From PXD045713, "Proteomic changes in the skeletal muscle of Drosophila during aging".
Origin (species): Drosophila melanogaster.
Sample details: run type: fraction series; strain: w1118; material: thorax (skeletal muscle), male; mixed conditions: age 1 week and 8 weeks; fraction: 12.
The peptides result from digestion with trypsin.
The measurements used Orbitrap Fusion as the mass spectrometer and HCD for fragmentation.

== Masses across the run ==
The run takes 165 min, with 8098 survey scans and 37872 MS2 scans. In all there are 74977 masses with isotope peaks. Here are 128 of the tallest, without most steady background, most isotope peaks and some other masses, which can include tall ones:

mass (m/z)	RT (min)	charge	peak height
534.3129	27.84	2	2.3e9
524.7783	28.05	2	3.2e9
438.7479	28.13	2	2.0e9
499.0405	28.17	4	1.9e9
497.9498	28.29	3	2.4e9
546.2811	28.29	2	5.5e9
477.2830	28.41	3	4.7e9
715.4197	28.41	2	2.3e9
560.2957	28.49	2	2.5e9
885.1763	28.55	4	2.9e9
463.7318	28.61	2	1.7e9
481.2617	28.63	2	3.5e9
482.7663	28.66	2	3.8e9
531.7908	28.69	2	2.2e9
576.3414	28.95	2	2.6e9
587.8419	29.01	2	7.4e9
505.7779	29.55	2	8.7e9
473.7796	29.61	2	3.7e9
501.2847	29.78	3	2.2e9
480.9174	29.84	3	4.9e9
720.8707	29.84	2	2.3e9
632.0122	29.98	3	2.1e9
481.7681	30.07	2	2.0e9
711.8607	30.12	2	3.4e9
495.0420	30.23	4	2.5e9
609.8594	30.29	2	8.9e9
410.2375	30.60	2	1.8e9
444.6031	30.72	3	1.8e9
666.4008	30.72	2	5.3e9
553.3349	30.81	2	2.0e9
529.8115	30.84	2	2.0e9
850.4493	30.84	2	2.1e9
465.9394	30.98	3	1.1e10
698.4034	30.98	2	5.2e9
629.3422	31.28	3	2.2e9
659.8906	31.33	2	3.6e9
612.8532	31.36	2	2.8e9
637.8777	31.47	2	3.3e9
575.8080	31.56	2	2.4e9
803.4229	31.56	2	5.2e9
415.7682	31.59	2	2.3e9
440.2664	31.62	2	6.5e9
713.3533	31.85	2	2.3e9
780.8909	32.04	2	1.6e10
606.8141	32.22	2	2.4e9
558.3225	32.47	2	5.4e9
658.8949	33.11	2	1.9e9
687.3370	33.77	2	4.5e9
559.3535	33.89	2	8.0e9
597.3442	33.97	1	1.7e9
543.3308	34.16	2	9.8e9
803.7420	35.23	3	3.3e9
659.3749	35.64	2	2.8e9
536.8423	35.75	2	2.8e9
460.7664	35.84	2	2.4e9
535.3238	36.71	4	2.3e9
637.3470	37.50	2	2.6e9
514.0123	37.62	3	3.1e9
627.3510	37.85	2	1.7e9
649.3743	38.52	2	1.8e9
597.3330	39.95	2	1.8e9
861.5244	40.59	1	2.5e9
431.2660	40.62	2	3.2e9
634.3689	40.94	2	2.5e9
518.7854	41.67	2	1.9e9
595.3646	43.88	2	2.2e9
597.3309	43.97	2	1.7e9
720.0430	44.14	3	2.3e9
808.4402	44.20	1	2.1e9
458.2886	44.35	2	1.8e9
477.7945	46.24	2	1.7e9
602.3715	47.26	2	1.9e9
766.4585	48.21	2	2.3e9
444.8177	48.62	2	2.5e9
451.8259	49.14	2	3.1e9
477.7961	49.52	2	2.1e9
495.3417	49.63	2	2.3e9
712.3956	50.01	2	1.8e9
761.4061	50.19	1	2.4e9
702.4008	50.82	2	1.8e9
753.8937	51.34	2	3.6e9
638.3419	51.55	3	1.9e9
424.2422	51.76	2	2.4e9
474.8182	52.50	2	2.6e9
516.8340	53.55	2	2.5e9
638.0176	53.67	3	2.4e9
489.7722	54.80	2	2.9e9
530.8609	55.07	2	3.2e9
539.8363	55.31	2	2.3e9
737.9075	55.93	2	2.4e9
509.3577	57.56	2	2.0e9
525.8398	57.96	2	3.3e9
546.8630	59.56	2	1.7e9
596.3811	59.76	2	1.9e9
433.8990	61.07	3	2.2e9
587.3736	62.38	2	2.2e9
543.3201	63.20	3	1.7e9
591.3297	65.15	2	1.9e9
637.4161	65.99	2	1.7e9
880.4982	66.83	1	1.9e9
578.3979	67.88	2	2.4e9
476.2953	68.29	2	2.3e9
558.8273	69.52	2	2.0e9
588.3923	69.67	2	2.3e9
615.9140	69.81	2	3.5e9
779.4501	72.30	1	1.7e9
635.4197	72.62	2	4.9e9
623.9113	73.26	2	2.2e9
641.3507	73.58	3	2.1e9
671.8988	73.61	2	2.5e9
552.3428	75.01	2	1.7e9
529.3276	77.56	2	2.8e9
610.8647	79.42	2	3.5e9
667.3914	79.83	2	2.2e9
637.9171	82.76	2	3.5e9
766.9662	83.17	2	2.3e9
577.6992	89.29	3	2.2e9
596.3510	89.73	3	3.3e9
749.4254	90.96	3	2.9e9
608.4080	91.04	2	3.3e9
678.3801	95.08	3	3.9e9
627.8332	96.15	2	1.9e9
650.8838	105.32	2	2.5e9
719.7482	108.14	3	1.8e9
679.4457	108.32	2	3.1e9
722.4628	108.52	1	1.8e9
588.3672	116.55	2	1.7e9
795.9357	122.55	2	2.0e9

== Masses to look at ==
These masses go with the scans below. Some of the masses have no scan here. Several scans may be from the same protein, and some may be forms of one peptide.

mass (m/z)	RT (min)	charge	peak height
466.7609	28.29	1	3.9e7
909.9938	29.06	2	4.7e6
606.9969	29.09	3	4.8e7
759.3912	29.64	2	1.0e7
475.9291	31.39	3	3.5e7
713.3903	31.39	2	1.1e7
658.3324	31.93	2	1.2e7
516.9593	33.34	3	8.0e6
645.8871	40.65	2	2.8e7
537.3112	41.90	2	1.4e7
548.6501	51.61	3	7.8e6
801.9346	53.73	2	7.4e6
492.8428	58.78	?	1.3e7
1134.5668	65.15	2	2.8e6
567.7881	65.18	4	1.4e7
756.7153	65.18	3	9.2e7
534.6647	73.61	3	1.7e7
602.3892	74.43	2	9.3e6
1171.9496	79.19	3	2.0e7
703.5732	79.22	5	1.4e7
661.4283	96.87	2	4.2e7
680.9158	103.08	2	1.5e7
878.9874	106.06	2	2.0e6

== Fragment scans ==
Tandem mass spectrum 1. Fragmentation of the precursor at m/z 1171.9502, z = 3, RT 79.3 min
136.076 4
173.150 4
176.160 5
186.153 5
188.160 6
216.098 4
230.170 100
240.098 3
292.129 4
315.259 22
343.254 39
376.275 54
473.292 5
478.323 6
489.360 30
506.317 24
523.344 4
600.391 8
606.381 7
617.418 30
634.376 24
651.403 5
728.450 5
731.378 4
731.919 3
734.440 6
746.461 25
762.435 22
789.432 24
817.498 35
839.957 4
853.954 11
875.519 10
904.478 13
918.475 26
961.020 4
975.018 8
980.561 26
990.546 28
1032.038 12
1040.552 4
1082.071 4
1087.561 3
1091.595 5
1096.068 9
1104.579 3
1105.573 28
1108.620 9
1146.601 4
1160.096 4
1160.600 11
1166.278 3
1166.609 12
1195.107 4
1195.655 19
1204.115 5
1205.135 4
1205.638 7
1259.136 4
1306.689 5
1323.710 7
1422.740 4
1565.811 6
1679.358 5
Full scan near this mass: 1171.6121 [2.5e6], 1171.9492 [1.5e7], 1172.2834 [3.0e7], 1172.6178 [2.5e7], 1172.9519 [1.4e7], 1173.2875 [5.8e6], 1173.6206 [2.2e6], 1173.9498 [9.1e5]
Ranking:
  (+229.16)-LYQQLDDK(+229.16)DEEINQQSQYAEQLK(+229.16), high
From: Kinesin heavy chain (Khc, P17210)
Explained peaks:
376.275 y1
489.360 y2
617.418 y3
746.461 y4
817.498 y5
980.561 y6
1108.620 y7
1195.655 y8
1323.710 y9
1565.811 y11
839.957 y12^2
904.478 y13^2
1205.135 y16^2
343.254 b1
506.317 b2
634.376 b3
762.435 b4
875.519 b5
990.546 b6
1105.573 b7
731.919 b8^2
789.432 b9^2
853.954 b10^2
918.475 b11^2
975.018 b12^2
1032.038 b13^2
1096.068 b14^2
1160.096 b15^2
600.391 y3-NH3
728.450 y4-H2O
1091.595 y7-NH3
1306.689 y9-NH3
1087.561 b7-H2O
1195.107 b16-NH3^2
1259.136 b17-NH3^2
315.259 a1
478.323 a2
606.381 a3
734.440 a4
1166.278 precursor-NH3^3
216.098 internal-QS
292.129 internal-YQ
473.292 internal-DK(+229.16)
731.378 internal-K(+229.16)DEE
136.076 immonium Y
230.170 intact tag
1160.600 b15^2 M+1
1166.609 precursor-NH3^3 M+1
1205.638 y16^2 M+1

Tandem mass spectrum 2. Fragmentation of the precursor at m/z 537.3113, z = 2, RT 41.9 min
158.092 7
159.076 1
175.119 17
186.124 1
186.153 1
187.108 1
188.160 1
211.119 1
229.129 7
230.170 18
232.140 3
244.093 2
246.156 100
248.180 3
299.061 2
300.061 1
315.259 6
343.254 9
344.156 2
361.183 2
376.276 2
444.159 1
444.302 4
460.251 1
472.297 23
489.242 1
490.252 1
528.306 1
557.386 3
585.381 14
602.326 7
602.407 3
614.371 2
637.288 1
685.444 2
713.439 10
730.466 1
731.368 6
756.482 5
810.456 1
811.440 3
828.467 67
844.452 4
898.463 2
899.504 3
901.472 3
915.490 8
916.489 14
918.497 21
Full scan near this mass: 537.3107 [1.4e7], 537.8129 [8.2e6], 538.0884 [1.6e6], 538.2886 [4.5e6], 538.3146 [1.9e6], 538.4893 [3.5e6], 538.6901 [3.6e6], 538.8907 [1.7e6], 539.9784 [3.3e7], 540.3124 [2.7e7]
Ranking:
  (+229.16)-LELQDAR, high
From: RE27477p (Dmel\CG13295, Q9VRT6)
Explained peaks:
175.119 y1
246.156 y2
361.183 y3
489.242 y4
602.326 y5
731.368 y6
343.254 b1
472.297 b2
585.381 b3
713.439 b4
828.467 b5
899.504 b6
158.092 y1-NH3
229.129 y2-NH3
344.156 y3-NH3
810.456 b5-H2O
811.440 b5-NH3
315.259 a1
444.302 a2
557.386 a3
685.444 a4
528.306 precursor-H2O^2
244.093 internal-QD
230.170 intact tag

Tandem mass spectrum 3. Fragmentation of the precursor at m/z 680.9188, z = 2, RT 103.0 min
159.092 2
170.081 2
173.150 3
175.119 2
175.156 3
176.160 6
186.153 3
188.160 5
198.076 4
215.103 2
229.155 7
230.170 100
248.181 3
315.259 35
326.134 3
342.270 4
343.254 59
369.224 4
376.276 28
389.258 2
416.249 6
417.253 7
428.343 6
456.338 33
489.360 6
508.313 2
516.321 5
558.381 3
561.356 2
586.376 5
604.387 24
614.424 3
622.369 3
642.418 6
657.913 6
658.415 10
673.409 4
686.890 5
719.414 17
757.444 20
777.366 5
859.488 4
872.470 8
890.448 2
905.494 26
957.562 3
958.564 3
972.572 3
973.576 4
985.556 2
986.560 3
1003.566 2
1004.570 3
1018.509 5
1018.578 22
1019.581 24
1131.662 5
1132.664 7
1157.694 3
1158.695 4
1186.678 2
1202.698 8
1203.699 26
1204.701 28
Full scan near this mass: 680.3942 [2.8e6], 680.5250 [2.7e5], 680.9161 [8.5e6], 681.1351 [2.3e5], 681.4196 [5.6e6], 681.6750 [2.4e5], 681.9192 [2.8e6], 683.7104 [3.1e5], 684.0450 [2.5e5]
Ranking:
  (+229.16)-LIWDDIK(+229.16), high
From: Gag protein (gag, O46114)
Explained peaks:
376.276 y1
489.360 y2
604.387 y3
719.414 y4
905.494 y5
1018.578 y6
343.254 b1
456.338 b2
642.418 b3
757.444 b4
872.470 b5
985.556 b6
586.376 y3-H2O
315.259 a1
428.343 a2
614.424 a3
957.562 a6
159.092 immonium W
230.170 intact tag
958.564 a6 M+1
986.560 b6 M+1
1019.581 y6 M+1

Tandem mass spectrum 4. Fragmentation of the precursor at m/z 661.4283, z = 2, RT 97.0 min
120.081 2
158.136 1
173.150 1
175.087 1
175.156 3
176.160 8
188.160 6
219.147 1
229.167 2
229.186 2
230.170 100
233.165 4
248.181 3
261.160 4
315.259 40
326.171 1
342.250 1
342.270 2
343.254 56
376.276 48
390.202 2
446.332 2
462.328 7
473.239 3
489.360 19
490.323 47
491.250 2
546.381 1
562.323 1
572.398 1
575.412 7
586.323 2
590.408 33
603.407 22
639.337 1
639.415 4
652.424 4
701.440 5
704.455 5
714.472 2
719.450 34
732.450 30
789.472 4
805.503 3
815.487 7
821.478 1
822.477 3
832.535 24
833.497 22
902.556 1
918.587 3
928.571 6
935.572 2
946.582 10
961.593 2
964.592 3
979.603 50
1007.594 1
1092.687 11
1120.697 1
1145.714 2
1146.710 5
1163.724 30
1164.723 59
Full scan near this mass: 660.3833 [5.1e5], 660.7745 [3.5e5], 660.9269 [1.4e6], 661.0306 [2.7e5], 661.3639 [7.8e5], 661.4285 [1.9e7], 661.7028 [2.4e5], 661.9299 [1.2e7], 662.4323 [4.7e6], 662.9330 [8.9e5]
Ranking:
  (+229.16)-IFIETIK(+229.16), medium
  (+229.16)-LFIETLK(+229.16), very low
From: Activity-regulated cytoskeleton associated protein 2 (Arc2, Q7JV70)
Explained peaks (first sequence):
376.276 y1
489.360 y2
590.408 y3
719.450 y4
832.535 y5
979.603 y6
343.254 b1
490.323 b2
603.407 b3
732.450 b4
833.497 b5
946.582 b6
572.398 y3-H2O
701.440 y4-H2O
961.593 y6-H2O
815.487 b5-H2O
928.571 b6-H2O
315.259 a1
462.328 a2
575.412 a3
704.455 a4
805.503 a5
918.587 a6
652.424 precursor-H2O^2
233.165 internal-FI-CO
261.160 internal-FI
390.202 internal-FIE
491.250 internal-FIET
120.081 immonium F
230.170 intact tag

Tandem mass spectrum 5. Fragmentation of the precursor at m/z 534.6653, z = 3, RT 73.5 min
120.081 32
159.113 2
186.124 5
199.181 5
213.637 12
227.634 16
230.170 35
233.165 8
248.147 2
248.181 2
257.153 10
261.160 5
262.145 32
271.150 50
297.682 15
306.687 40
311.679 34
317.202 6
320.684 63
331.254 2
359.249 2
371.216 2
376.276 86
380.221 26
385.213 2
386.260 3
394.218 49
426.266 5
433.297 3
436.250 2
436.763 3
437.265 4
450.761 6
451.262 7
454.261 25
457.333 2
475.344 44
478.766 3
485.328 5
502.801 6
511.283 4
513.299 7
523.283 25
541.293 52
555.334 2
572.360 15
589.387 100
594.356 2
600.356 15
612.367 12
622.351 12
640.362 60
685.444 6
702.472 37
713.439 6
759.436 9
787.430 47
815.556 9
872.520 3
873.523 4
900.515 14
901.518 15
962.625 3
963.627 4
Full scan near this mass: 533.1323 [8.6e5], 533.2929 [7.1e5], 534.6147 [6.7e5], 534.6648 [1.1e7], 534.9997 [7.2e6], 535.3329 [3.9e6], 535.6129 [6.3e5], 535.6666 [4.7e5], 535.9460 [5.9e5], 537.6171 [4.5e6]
Ranking:
  (+229.16)-SHSVFLINVK(+229.16), high
From: Kinesin heavy chain (Khc, P17210)
Explained peaks:
376.276 y1
475.344 y2
589.387 y3
702.472 y4
815.556 y5
962.625 y6
317.202 b1
454.261 b2
227.634 b2^2
541.293 b3
271.150 b3^2
640.362 b4
320.684 b4^2
787.430 b5
394.218 b5^2
900.515 b6
450.761 b6^2
359.249 y1-NH3
457.333 y2-H2O
572.360 y3-NH3
685.444 y4-NH3
436.250 b2-H2O
523.283 b3-H2O
262.145 b3-H2O^2
622.351 b4-H2O
311.679 b4-H2O^2
385.213 b5-H2O^2
426.266 a2
513.299 a3
612.367 a4
759.436 a5
872.520 a6
233.165 internal-FL-CO
261.160 internal-FL
120.081 immonium F
230.170 intact tag
873.523 a6 M+1
901.518 b6 M+1
963.627 y6 M+1

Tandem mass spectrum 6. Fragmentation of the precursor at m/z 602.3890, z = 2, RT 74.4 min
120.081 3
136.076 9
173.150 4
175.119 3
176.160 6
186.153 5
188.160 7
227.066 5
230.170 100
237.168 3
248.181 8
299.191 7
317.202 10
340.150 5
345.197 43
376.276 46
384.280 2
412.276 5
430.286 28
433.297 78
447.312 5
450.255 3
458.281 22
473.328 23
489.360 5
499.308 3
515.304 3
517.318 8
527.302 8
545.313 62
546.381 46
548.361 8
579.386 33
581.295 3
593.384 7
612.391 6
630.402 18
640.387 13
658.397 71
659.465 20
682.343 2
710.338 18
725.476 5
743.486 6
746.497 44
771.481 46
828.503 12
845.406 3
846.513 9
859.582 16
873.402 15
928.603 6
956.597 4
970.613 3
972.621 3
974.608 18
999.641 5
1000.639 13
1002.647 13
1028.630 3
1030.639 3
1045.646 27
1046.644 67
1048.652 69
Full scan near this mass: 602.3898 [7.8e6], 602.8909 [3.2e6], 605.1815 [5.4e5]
Ranking:
  (+229.16)-SIDIIGK(+229.16), fairly high
From: Putative dual specificity tyrosine-phosphorylation-regulated kinase 3 homolog (Dyrk3, P83102)
Explained peaks:
376.276 y1
433.297 y2
546.381 y3
659.465 y4
317.202 b1
430.286 b2
545.313 b3
658.397 b4
771.481 b5
828.503 b6
412.276 b2-H2O
527.302 b3-H2O
640.387 b4-H2O
517.318 a3
630.402 a4
743.486 a5
593.384 precursor-H2O^2
230.170 intact tag

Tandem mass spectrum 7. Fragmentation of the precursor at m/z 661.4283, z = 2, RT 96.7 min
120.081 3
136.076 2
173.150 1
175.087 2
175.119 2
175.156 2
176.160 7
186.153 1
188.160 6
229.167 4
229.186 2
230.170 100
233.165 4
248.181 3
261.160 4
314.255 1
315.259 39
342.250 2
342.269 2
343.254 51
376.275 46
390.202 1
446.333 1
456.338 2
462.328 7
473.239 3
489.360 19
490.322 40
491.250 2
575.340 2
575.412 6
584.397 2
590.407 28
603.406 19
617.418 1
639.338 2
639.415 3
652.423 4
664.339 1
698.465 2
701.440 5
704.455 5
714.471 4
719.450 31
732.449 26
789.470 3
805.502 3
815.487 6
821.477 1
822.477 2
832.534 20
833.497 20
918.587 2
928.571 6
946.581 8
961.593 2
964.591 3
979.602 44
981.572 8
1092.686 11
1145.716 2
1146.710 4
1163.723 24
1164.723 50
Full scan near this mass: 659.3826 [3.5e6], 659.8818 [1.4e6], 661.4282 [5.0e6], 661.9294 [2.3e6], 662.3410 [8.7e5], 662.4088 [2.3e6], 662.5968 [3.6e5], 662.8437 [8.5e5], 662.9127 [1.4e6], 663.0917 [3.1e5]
Ranking:
  (+229.16)-IFIETIK(+229.16), medium
  (+229.16)-LFIETLK(+229.16), very low
From: Activity-regulated cytoskeleton associated protein 2 (Arc2, Q7JV70)
Explained peaks (first sequence):
376.275 y1
489.360 y2
590.407 y3
719.450 y4
832.534 y5
979.602 y6
343.254 b1
490.322 b2
603.406 b3
732.449 b4
833.497 b5
946.581 b6
701.440 y4-H2O
961.593 y6-H2O
815.487 b5-H2O
928.571 b6-H2O
315.259 a1
462.328 a2
575.412 a3
704.455 a4
805.502 a5
918.587 a6
652.423 precursor-H2O^2
233.165 internal-FI-CO
261.160 internal-FI
390.202 internal-FIE
491.250 internal-FIET
120.081 immonium F
230.170 intact tag

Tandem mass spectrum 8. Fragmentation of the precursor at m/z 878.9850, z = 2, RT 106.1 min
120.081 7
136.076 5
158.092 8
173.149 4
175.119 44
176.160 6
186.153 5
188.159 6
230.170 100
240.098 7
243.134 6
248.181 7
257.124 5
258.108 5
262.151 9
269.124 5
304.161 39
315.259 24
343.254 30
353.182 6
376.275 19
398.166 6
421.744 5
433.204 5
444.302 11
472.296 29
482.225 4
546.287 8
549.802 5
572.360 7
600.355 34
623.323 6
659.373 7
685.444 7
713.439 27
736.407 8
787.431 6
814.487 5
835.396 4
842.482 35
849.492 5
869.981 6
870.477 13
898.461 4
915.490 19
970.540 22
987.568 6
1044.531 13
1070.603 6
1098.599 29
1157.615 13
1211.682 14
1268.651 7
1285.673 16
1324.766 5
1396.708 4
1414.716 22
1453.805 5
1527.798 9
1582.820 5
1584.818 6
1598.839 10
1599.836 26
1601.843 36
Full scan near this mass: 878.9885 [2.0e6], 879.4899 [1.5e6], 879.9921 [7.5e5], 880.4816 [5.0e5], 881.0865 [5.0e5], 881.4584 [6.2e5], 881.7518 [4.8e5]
Ranking:
  (+229.16)-LEQLEQQLLEER, high
From: TBC1 domain family member 30 (blobby, A0A0B4LH08)
Explained peaks:
175.119 y1
304.161 y2
433.204 y3
546.287 y4
659.373 y5
787.431 y6
915.490 y7
1044.531 y8
1157.615 y9
1285.673 y10
1414.716 y11
343.254 b1
472.296 b2
600.355 b3
713.439 b4
842.482 b5
970.540 b6
1098.599 b7
1211.682 b8
1324.766 b9
1453.805 b10
158.092 y1-NH3
898.461 y7-NH3
1268.651 y10-NH3
1396.708 y11-H2O
315.259 a1
444.302 a2
572.360 a3
685.444 a4
814.487 a5
1070.603 a7
869.981 precursor-H2O^2
870.477 precursor-NH3^2
240.098 internal-EQ-H2O
243.134 internal-LE
257.124 internal-QQ
258.108 internal-EQ
230.170 intact tag

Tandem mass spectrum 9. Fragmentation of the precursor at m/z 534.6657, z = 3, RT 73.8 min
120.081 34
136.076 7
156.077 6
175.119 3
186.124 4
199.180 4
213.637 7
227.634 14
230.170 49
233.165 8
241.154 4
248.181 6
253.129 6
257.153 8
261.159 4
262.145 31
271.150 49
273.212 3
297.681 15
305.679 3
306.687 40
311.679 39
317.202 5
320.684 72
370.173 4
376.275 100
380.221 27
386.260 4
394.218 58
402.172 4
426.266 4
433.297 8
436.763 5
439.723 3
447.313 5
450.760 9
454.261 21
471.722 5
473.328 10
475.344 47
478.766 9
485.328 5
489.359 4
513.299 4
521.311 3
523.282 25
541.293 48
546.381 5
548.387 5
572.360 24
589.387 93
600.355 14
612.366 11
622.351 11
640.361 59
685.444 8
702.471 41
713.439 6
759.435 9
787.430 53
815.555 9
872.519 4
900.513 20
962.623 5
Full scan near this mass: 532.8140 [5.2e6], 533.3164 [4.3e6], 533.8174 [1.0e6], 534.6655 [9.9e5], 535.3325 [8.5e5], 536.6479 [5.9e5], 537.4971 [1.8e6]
The same precursor as scan 5 and at about the same time. The peaks in common include that scan's b6, b6^2, y1, y2, y3, y4, y5 and y6.
Ranking:
  (+229.16)-SHSVFLINVK(+229.16), high
From: Kinesin heavy chain (Khc, P17210)
Explained peaks:
376.275 y1
475.344 y2
589.387 y3
702.471 y4
815.555 y5
962.623 y6
317.202 b1
454.261 b2
227.634 b2^2
541.293 b3
271.150 b3^2
640.361 b4
320.684 b4^2
787.430 b5
394.218 b5^2
900.513 b6
450.760 b6^2
572.360 y3-NH3
685.444 y4-NH3
523.282 b3-H2O
262.145 b3-H2O^2
622.351 b4-H2O
311.679 b4-H2O^2
426.266 a2
513.299 a3
612.366 a4
759.435 a5
872.519 a6
233.165 internal-FL-CO
261.159 internal-FL
120.081 immonium F
230.170 intact tag

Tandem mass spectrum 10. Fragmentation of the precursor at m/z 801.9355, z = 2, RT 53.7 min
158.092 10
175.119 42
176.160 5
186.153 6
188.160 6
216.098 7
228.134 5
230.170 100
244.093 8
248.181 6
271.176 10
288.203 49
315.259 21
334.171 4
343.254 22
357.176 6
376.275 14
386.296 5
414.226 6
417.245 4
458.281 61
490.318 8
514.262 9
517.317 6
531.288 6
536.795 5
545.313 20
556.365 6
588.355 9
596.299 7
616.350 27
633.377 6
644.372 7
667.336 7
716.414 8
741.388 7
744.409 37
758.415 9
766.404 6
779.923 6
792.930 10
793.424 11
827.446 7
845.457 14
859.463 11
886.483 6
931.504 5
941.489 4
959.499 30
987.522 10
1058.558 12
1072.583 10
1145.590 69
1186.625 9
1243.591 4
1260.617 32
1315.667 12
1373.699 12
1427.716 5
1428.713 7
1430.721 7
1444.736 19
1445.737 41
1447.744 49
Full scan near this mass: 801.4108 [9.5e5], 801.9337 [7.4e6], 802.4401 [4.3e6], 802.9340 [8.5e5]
Ranking:
  (+229.16)-LDSAQTNLNELR, high
From: Rootletin, isoform D (Root, Q9VCD1)
Explained peaks:
175.119 y1
288.203 y2
417.245 y3
531.288 y4
644.372 y5
758.415 y6
859.463 y7
987.522 y8
1058.558 y9
1145.590 y10
1260.617 y11
343.254 b1
458.281 b2
545.313 b3
616.350 b4
744.409 b5
845.457 b6
959.499 b7
1072.583 b8
1186.625 b9
1315.667 b10
158.092 y1-NH3
271.176 y2-NH3
514.262 y4-NH3
741.388 y6-NH3
1243.591 y11-NH3
827.446 b6-H2O
941.489 b7-H2O
315.259 a1
517.317 a3
588.355 a4
716.414 a5
931.504 a7
792.930 precursor-H2O^2
793.424 precursor-NH3^2
216.098 internal-TN
228.134 internal-NL
244.093 internal-NE
357.176 internal-LNE
230.170 intact tag

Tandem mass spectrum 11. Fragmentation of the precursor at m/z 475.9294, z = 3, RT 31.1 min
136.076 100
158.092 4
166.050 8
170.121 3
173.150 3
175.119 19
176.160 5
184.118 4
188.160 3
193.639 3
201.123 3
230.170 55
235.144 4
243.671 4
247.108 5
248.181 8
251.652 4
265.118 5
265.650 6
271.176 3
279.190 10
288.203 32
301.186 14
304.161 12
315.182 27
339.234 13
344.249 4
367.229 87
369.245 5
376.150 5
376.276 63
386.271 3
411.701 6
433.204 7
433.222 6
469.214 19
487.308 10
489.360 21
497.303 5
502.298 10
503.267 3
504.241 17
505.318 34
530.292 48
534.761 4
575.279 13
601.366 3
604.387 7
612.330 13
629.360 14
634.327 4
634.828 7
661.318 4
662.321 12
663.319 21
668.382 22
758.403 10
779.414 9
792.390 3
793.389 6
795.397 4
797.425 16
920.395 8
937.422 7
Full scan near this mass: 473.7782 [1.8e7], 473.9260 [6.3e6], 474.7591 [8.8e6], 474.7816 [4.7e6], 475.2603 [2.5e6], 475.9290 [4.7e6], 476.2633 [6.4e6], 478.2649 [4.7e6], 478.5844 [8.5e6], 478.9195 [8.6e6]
Ranking:
  (+229.16)-HYVEYEK(+229.16), high
From: Serine/threonine-protein kinase Wnk (Wnk, M9PGC5)
Explained peaks:
376.276 y1
505.318 y2
668.382 y3
797.425 y4
367.229 b1
184.118 b1^2
530.292 b2
265.650 b2^2
629.360 b3
315.182 b3^2
758.403 b4
487.308 y2-H2O
779.414 y4-H2O
339.234 a1
502.298 a2
601.366 a3
136.076 immonium Y
230.170 intact tag

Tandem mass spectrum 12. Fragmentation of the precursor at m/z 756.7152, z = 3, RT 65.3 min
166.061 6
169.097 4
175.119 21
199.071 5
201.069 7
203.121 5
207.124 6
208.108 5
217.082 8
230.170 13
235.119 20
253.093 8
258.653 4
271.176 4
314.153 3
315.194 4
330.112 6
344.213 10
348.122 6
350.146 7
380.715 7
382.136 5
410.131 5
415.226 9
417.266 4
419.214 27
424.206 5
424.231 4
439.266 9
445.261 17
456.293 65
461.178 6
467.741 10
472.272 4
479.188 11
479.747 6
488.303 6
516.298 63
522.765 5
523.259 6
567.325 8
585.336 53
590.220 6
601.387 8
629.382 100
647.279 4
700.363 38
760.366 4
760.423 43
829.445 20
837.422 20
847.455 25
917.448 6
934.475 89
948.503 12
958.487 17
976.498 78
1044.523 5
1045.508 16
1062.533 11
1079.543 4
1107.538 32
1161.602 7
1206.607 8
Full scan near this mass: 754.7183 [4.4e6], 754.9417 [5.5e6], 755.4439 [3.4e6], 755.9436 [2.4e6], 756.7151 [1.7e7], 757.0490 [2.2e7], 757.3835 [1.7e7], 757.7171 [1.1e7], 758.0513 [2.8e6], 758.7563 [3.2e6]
Ranking:
  (+229.16)-NTAIMSEMVQPHDEPAIR, high
From: Nucleosome assembly protein NAP-1 (Nap1, Q24150)
Explained peaks:
175.119 y1
456.293 y4
585.336 y5
700.363 y6
837.422 y7
419.214 y7^2
934.475 y8
467.741 y8^2
1062.533 y9
1161.602 y10
344.213 b1
445.261 b2
516.298 b3
629.382 b4
760.423 b5
847.455 b6
976.498 b7
1107.538 b8
1206.607 b9
271.176 y2-NH3
439.266 y4-NH3
567.325 y5-H2O
917.448 y8-NH3
1044.523 y9-H2O
1045.508 y9-NH3
522.765 y9-H2O^2
523.259 y9-NH3^2
829.445 b6-H2O
958.487 b7-H2O
417.266 a2
488.303 a3
601.387 a4
948.503 a7
1079.543 a8
169.097 internal-PA
199.071 internal-SE-H2O
207.124 internal-PH-CO
217.082 internal-SE
235.119 internal-PH
253.093 internal-HD
330.112 internal-MSE-H2O
348.122 internal-MSE
350.146 internal-PHD
382.136 internal-HDE
479.188 internal-PHDE
647.279 internal-PHDEPA
230.170 intact tag

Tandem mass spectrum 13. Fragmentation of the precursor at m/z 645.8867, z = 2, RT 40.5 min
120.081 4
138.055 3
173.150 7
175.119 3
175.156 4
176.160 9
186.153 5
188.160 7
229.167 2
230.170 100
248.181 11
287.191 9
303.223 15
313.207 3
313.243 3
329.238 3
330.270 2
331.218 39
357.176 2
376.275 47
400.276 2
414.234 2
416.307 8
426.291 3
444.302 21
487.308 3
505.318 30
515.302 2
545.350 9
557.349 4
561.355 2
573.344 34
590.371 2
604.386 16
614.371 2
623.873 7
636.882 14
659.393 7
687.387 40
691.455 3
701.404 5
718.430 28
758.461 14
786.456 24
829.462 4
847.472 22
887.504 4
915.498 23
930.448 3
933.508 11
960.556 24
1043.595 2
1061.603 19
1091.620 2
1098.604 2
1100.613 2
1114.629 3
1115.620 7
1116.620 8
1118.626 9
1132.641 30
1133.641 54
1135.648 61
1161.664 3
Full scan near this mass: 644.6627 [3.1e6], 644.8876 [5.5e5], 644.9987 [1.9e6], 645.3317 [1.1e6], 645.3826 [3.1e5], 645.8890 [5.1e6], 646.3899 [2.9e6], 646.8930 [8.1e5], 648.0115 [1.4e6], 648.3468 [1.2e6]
Ranking:
  (+229.16)-TLENVEK(+229.16), high
From: TBC1 domain family member 30 (blobby, A0A0B4LH08)
Explained peaks:
376.275 y1
505.318 y2
604.386 y3
718.430 y4
847.472 y5
960.556 y6
331.218 b1
444.302 b2
573.344 b3
687.387 b4
786.456 b5
915.498 b6
487.308 y2-H2O
701.404 y4-NH3
829.462 y5-H2O
426.291 b2-H2O
303.223 a1
416.307 a2
545.350 a3
659.393 a4
758.461 a5
887.504 a6
636.882 precursor-H2O^2
357.176 internal-LEN
230.170 intact tag

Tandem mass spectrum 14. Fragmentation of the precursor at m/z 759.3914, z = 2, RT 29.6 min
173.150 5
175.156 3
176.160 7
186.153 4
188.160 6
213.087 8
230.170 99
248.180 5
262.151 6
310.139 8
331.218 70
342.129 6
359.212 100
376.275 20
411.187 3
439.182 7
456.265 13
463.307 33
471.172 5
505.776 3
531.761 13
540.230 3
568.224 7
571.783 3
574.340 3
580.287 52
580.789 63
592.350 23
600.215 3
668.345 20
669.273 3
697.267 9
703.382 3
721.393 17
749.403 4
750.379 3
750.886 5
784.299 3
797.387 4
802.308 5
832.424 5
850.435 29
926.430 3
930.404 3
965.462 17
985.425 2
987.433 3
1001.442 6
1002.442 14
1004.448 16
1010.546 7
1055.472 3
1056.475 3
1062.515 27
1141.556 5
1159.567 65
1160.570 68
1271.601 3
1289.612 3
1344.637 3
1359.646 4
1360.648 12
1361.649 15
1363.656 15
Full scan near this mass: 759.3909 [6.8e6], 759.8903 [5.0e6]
Ranking:
  (+229.16)-EPPDEEESK(+229.16), high
From: TBC1 domain family member 30 (blobby, A0A0B4LH08)
Explained peaks:
376.275 y1
463.307 y2
592.350 y3
721.393 y4
850.435 y5
965.462 y6
1062.515 y7
531.761 y7^2
1159.567 y8
580.287 y8^2
359.212 b1
456.265 b2
668.345 b4
797.387 b5
926.430 b6
1055.472 b7
574.340 y3-H2O
703.382 y4-H2O
832.424 y5-H2O
1141.556 y8-H2O
331.218 a1
750.379 precursor-H2O^2
213.087 internal-PD
310.139 internal-PPD
342.129 internal-PDE
439.182 internal-PPDE
471.172 internal-PDEE
568.224 internal-PPDEE
600.215 internal-PDEEE
697.267 internal-PPDEEE
230.170 intact tag
580.789 y8^2 M+1
750.886 precursor-H2O^2 M+1
1056.475 b7 M+1
1160.570 y8 M+1

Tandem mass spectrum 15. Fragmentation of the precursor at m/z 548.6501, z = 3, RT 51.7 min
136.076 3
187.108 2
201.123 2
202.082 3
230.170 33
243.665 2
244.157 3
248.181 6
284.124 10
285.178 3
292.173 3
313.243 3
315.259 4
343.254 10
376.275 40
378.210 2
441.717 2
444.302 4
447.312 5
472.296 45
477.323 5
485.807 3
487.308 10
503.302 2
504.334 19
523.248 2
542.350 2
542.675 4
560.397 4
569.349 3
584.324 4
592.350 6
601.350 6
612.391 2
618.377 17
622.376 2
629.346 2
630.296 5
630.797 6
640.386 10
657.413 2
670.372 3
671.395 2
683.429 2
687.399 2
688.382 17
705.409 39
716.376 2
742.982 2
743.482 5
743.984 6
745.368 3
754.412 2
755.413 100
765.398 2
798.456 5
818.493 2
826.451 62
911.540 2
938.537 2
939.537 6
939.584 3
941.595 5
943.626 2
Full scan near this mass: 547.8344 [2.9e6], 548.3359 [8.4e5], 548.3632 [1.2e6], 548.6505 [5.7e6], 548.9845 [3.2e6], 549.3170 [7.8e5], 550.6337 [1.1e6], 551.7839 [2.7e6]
Ranking:
  (+229.16)-IEPADAISNQK(+229.16), high
From: Serine/threonine-protein kinase Wnk (Wnk, M9PGC5)
Explained peaks:
376.275 y1
504.334 y2
618.377 y3
705.409 y4
818.493 y5
343.254 b1
472.296 b2
569.349 b3
640.386 b4
755.413 b5
826.451 b6
939.537 b7
487.308 y2-NH3
244.157 y2-NH3^2
601.350 y3-NH3
687.399 y4-H2O
688.382 y4-NH3
622.376 b4-H2O
315.259 a1
444.302 a2
612.391 a4
798.456 a6
911.540 a7
201.123 internal-IS
202.082 internal-SN
284.124 internal-PAD
230.170 intact tag

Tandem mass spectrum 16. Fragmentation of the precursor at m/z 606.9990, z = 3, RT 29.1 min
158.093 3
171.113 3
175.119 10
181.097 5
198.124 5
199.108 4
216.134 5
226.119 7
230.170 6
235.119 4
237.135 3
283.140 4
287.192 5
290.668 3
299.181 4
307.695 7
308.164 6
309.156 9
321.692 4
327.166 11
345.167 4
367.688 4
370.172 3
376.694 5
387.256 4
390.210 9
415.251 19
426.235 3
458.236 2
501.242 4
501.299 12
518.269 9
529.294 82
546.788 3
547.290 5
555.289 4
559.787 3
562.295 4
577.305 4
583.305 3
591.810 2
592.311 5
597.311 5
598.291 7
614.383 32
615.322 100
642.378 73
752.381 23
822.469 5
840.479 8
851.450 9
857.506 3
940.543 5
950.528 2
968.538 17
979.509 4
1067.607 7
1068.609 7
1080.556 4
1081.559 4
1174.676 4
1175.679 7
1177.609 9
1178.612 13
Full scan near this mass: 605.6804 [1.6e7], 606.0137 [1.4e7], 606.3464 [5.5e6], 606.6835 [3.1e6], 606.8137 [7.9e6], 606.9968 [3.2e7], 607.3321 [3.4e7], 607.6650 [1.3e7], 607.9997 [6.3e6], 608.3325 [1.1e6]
Ranking:
  (+229.16)-GQNIPTQVHPQGSAR, high
From: Jitterbug, isoform N (jbug, A0A0B4KFF9)
Explained peaks:
175.119 y1
390.210 y4
518.269 y5
615.322 y6
308.164 y6^2
752.381 y7
376.694 y7^2
851.450 y8
979.509 y9
1080.556 y10
1177.609 y11
287.192 b1
415.251 b2
529.294 b3
642.378 b4
840.479 b6
968.538 b7
1067.607 b8
158.093 y1-NH3
501.242 y5-NH3
597.311 y6-H2O
598.291 y6-NH3
367.688 y7-H2O^2
822.469 b6-H2O
950.528 b7-H2O
387.256 a2
501.299 a3
614.383 a4
940.543 a7
171.113 internal-PT-CO
181.097 internal-PT-H2O
198.124 internal-PQ-CO
199.108 internal-PT
226.119 internal-PQ
235.119 internal-HP
237.135 internal-VH
283.140 internal-PQG
309.156 internal-PTQ-H2O
327.166 internal-PTQ
370.172 internal-PQGS
426.235 internal-NIPT
230.170 intact tag
1068.609 b8 M+1
1081.559 y10 M+1

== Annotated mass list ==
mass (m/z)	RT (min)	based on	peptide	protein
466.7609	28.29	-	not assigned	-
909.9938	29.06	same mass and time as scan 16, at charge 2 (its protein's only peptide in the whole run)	(+229.16)-GQNIPTQVHPQGSAR	jbug (rests on one peptide)
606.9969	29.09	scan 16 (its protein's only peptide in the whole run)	(+229.16)-GQNIPTQVHPQGSAR	jbug (rests on one peptide)
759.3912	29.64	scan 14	(+229.16)-EPPDEEESK(+229.16)	blobby
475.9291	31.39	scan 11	(+229.16)-HYVEYEK(+229.16)	Wnk
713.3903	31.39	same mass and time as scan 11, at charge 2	(+229.16)-HYVEYEK(+229.16)	Wnk
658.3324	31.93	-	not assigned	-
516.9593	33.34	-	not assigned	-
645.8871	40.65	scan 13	(+229.16)-TLENVEK(+229.16)	blobby
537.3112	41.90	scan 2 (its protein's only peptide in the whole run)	(+229.16)-LELQDAR	RE27477p (Q9VRT6) (rests on one peptide)
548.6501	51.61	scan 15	(+229.16)-IEPADAISNQK(+229.16)	Wnk
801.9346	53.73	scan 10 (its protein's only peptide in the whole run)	(+229.16)-LDSAQTNLNELR	Root (rests on one peptide)
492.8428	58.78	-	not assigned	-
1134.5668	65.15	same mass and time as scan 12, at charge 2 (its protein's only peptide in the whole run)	(+229.16)-NTAIMSEMVQPHDEPAIR	Nap1 (rests on one peptide)
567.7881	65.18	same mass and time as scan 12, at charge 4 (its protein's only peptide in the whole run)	(+229.16)-NTAIMSEMVQPHDEPAIR	Nap1 (rests on one peptide)
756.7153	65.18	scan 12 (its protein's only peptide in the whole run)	(+229.16)-NTAIMSEMVQPHDEPAIR	Nap1 (rests on one peptide)
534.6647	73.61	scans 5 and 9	(+229.16)-SHSVFLINVK(+229.16)	Khc
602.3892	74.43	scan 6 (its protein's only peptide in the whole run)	(+229.16)-SIDIIGK(+229.16)	Dyrk3 (rests on one peptide)
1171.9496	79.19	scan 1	(+229.16)-LYQQLDDK(+229.16)DEEINQQSQYAEQLK(+229.16)	Khc
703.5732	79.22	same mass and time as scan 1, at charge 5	(+229.16)-LYQQLDDK(+229.16)DEEINQQSQYAEQLK(+229.16)	Khc
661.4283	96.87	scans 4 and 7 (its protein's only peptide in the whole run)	(+229.16)-IFIETIK(+229.16) (I or L uncertain)	Arc2 (rests on one peptide)
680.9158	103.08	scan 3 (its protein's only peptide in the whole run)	(+229.16)-LIWDDIK(+229.16)	gag (rests on one peptide)
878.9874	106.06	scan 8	(+229.16)-LEQLEQQLLEER	blobby

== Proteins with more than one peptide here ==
- Scans 1, 5 and 9: 2 peptides of Kinesin heavy chain (Khc, P17210). These scans cover residues 211-220 and 444-466 of its 975 residues.
- Scans 8, 13 and 14: 3 peptides of TBC1 domain family member 30 (blobby, A0A0B4LH08). These scans cover residues 1208-1216, 1853-1864 and 1928-1934 of its 3213 residues.
- Scans 11 and 15: 2 peptides of Serine/threonine-protein kinase Wnk (Wnk, M9PGC5). These scans cover residues 203-213 and 2406-2412 of its 2462 residues.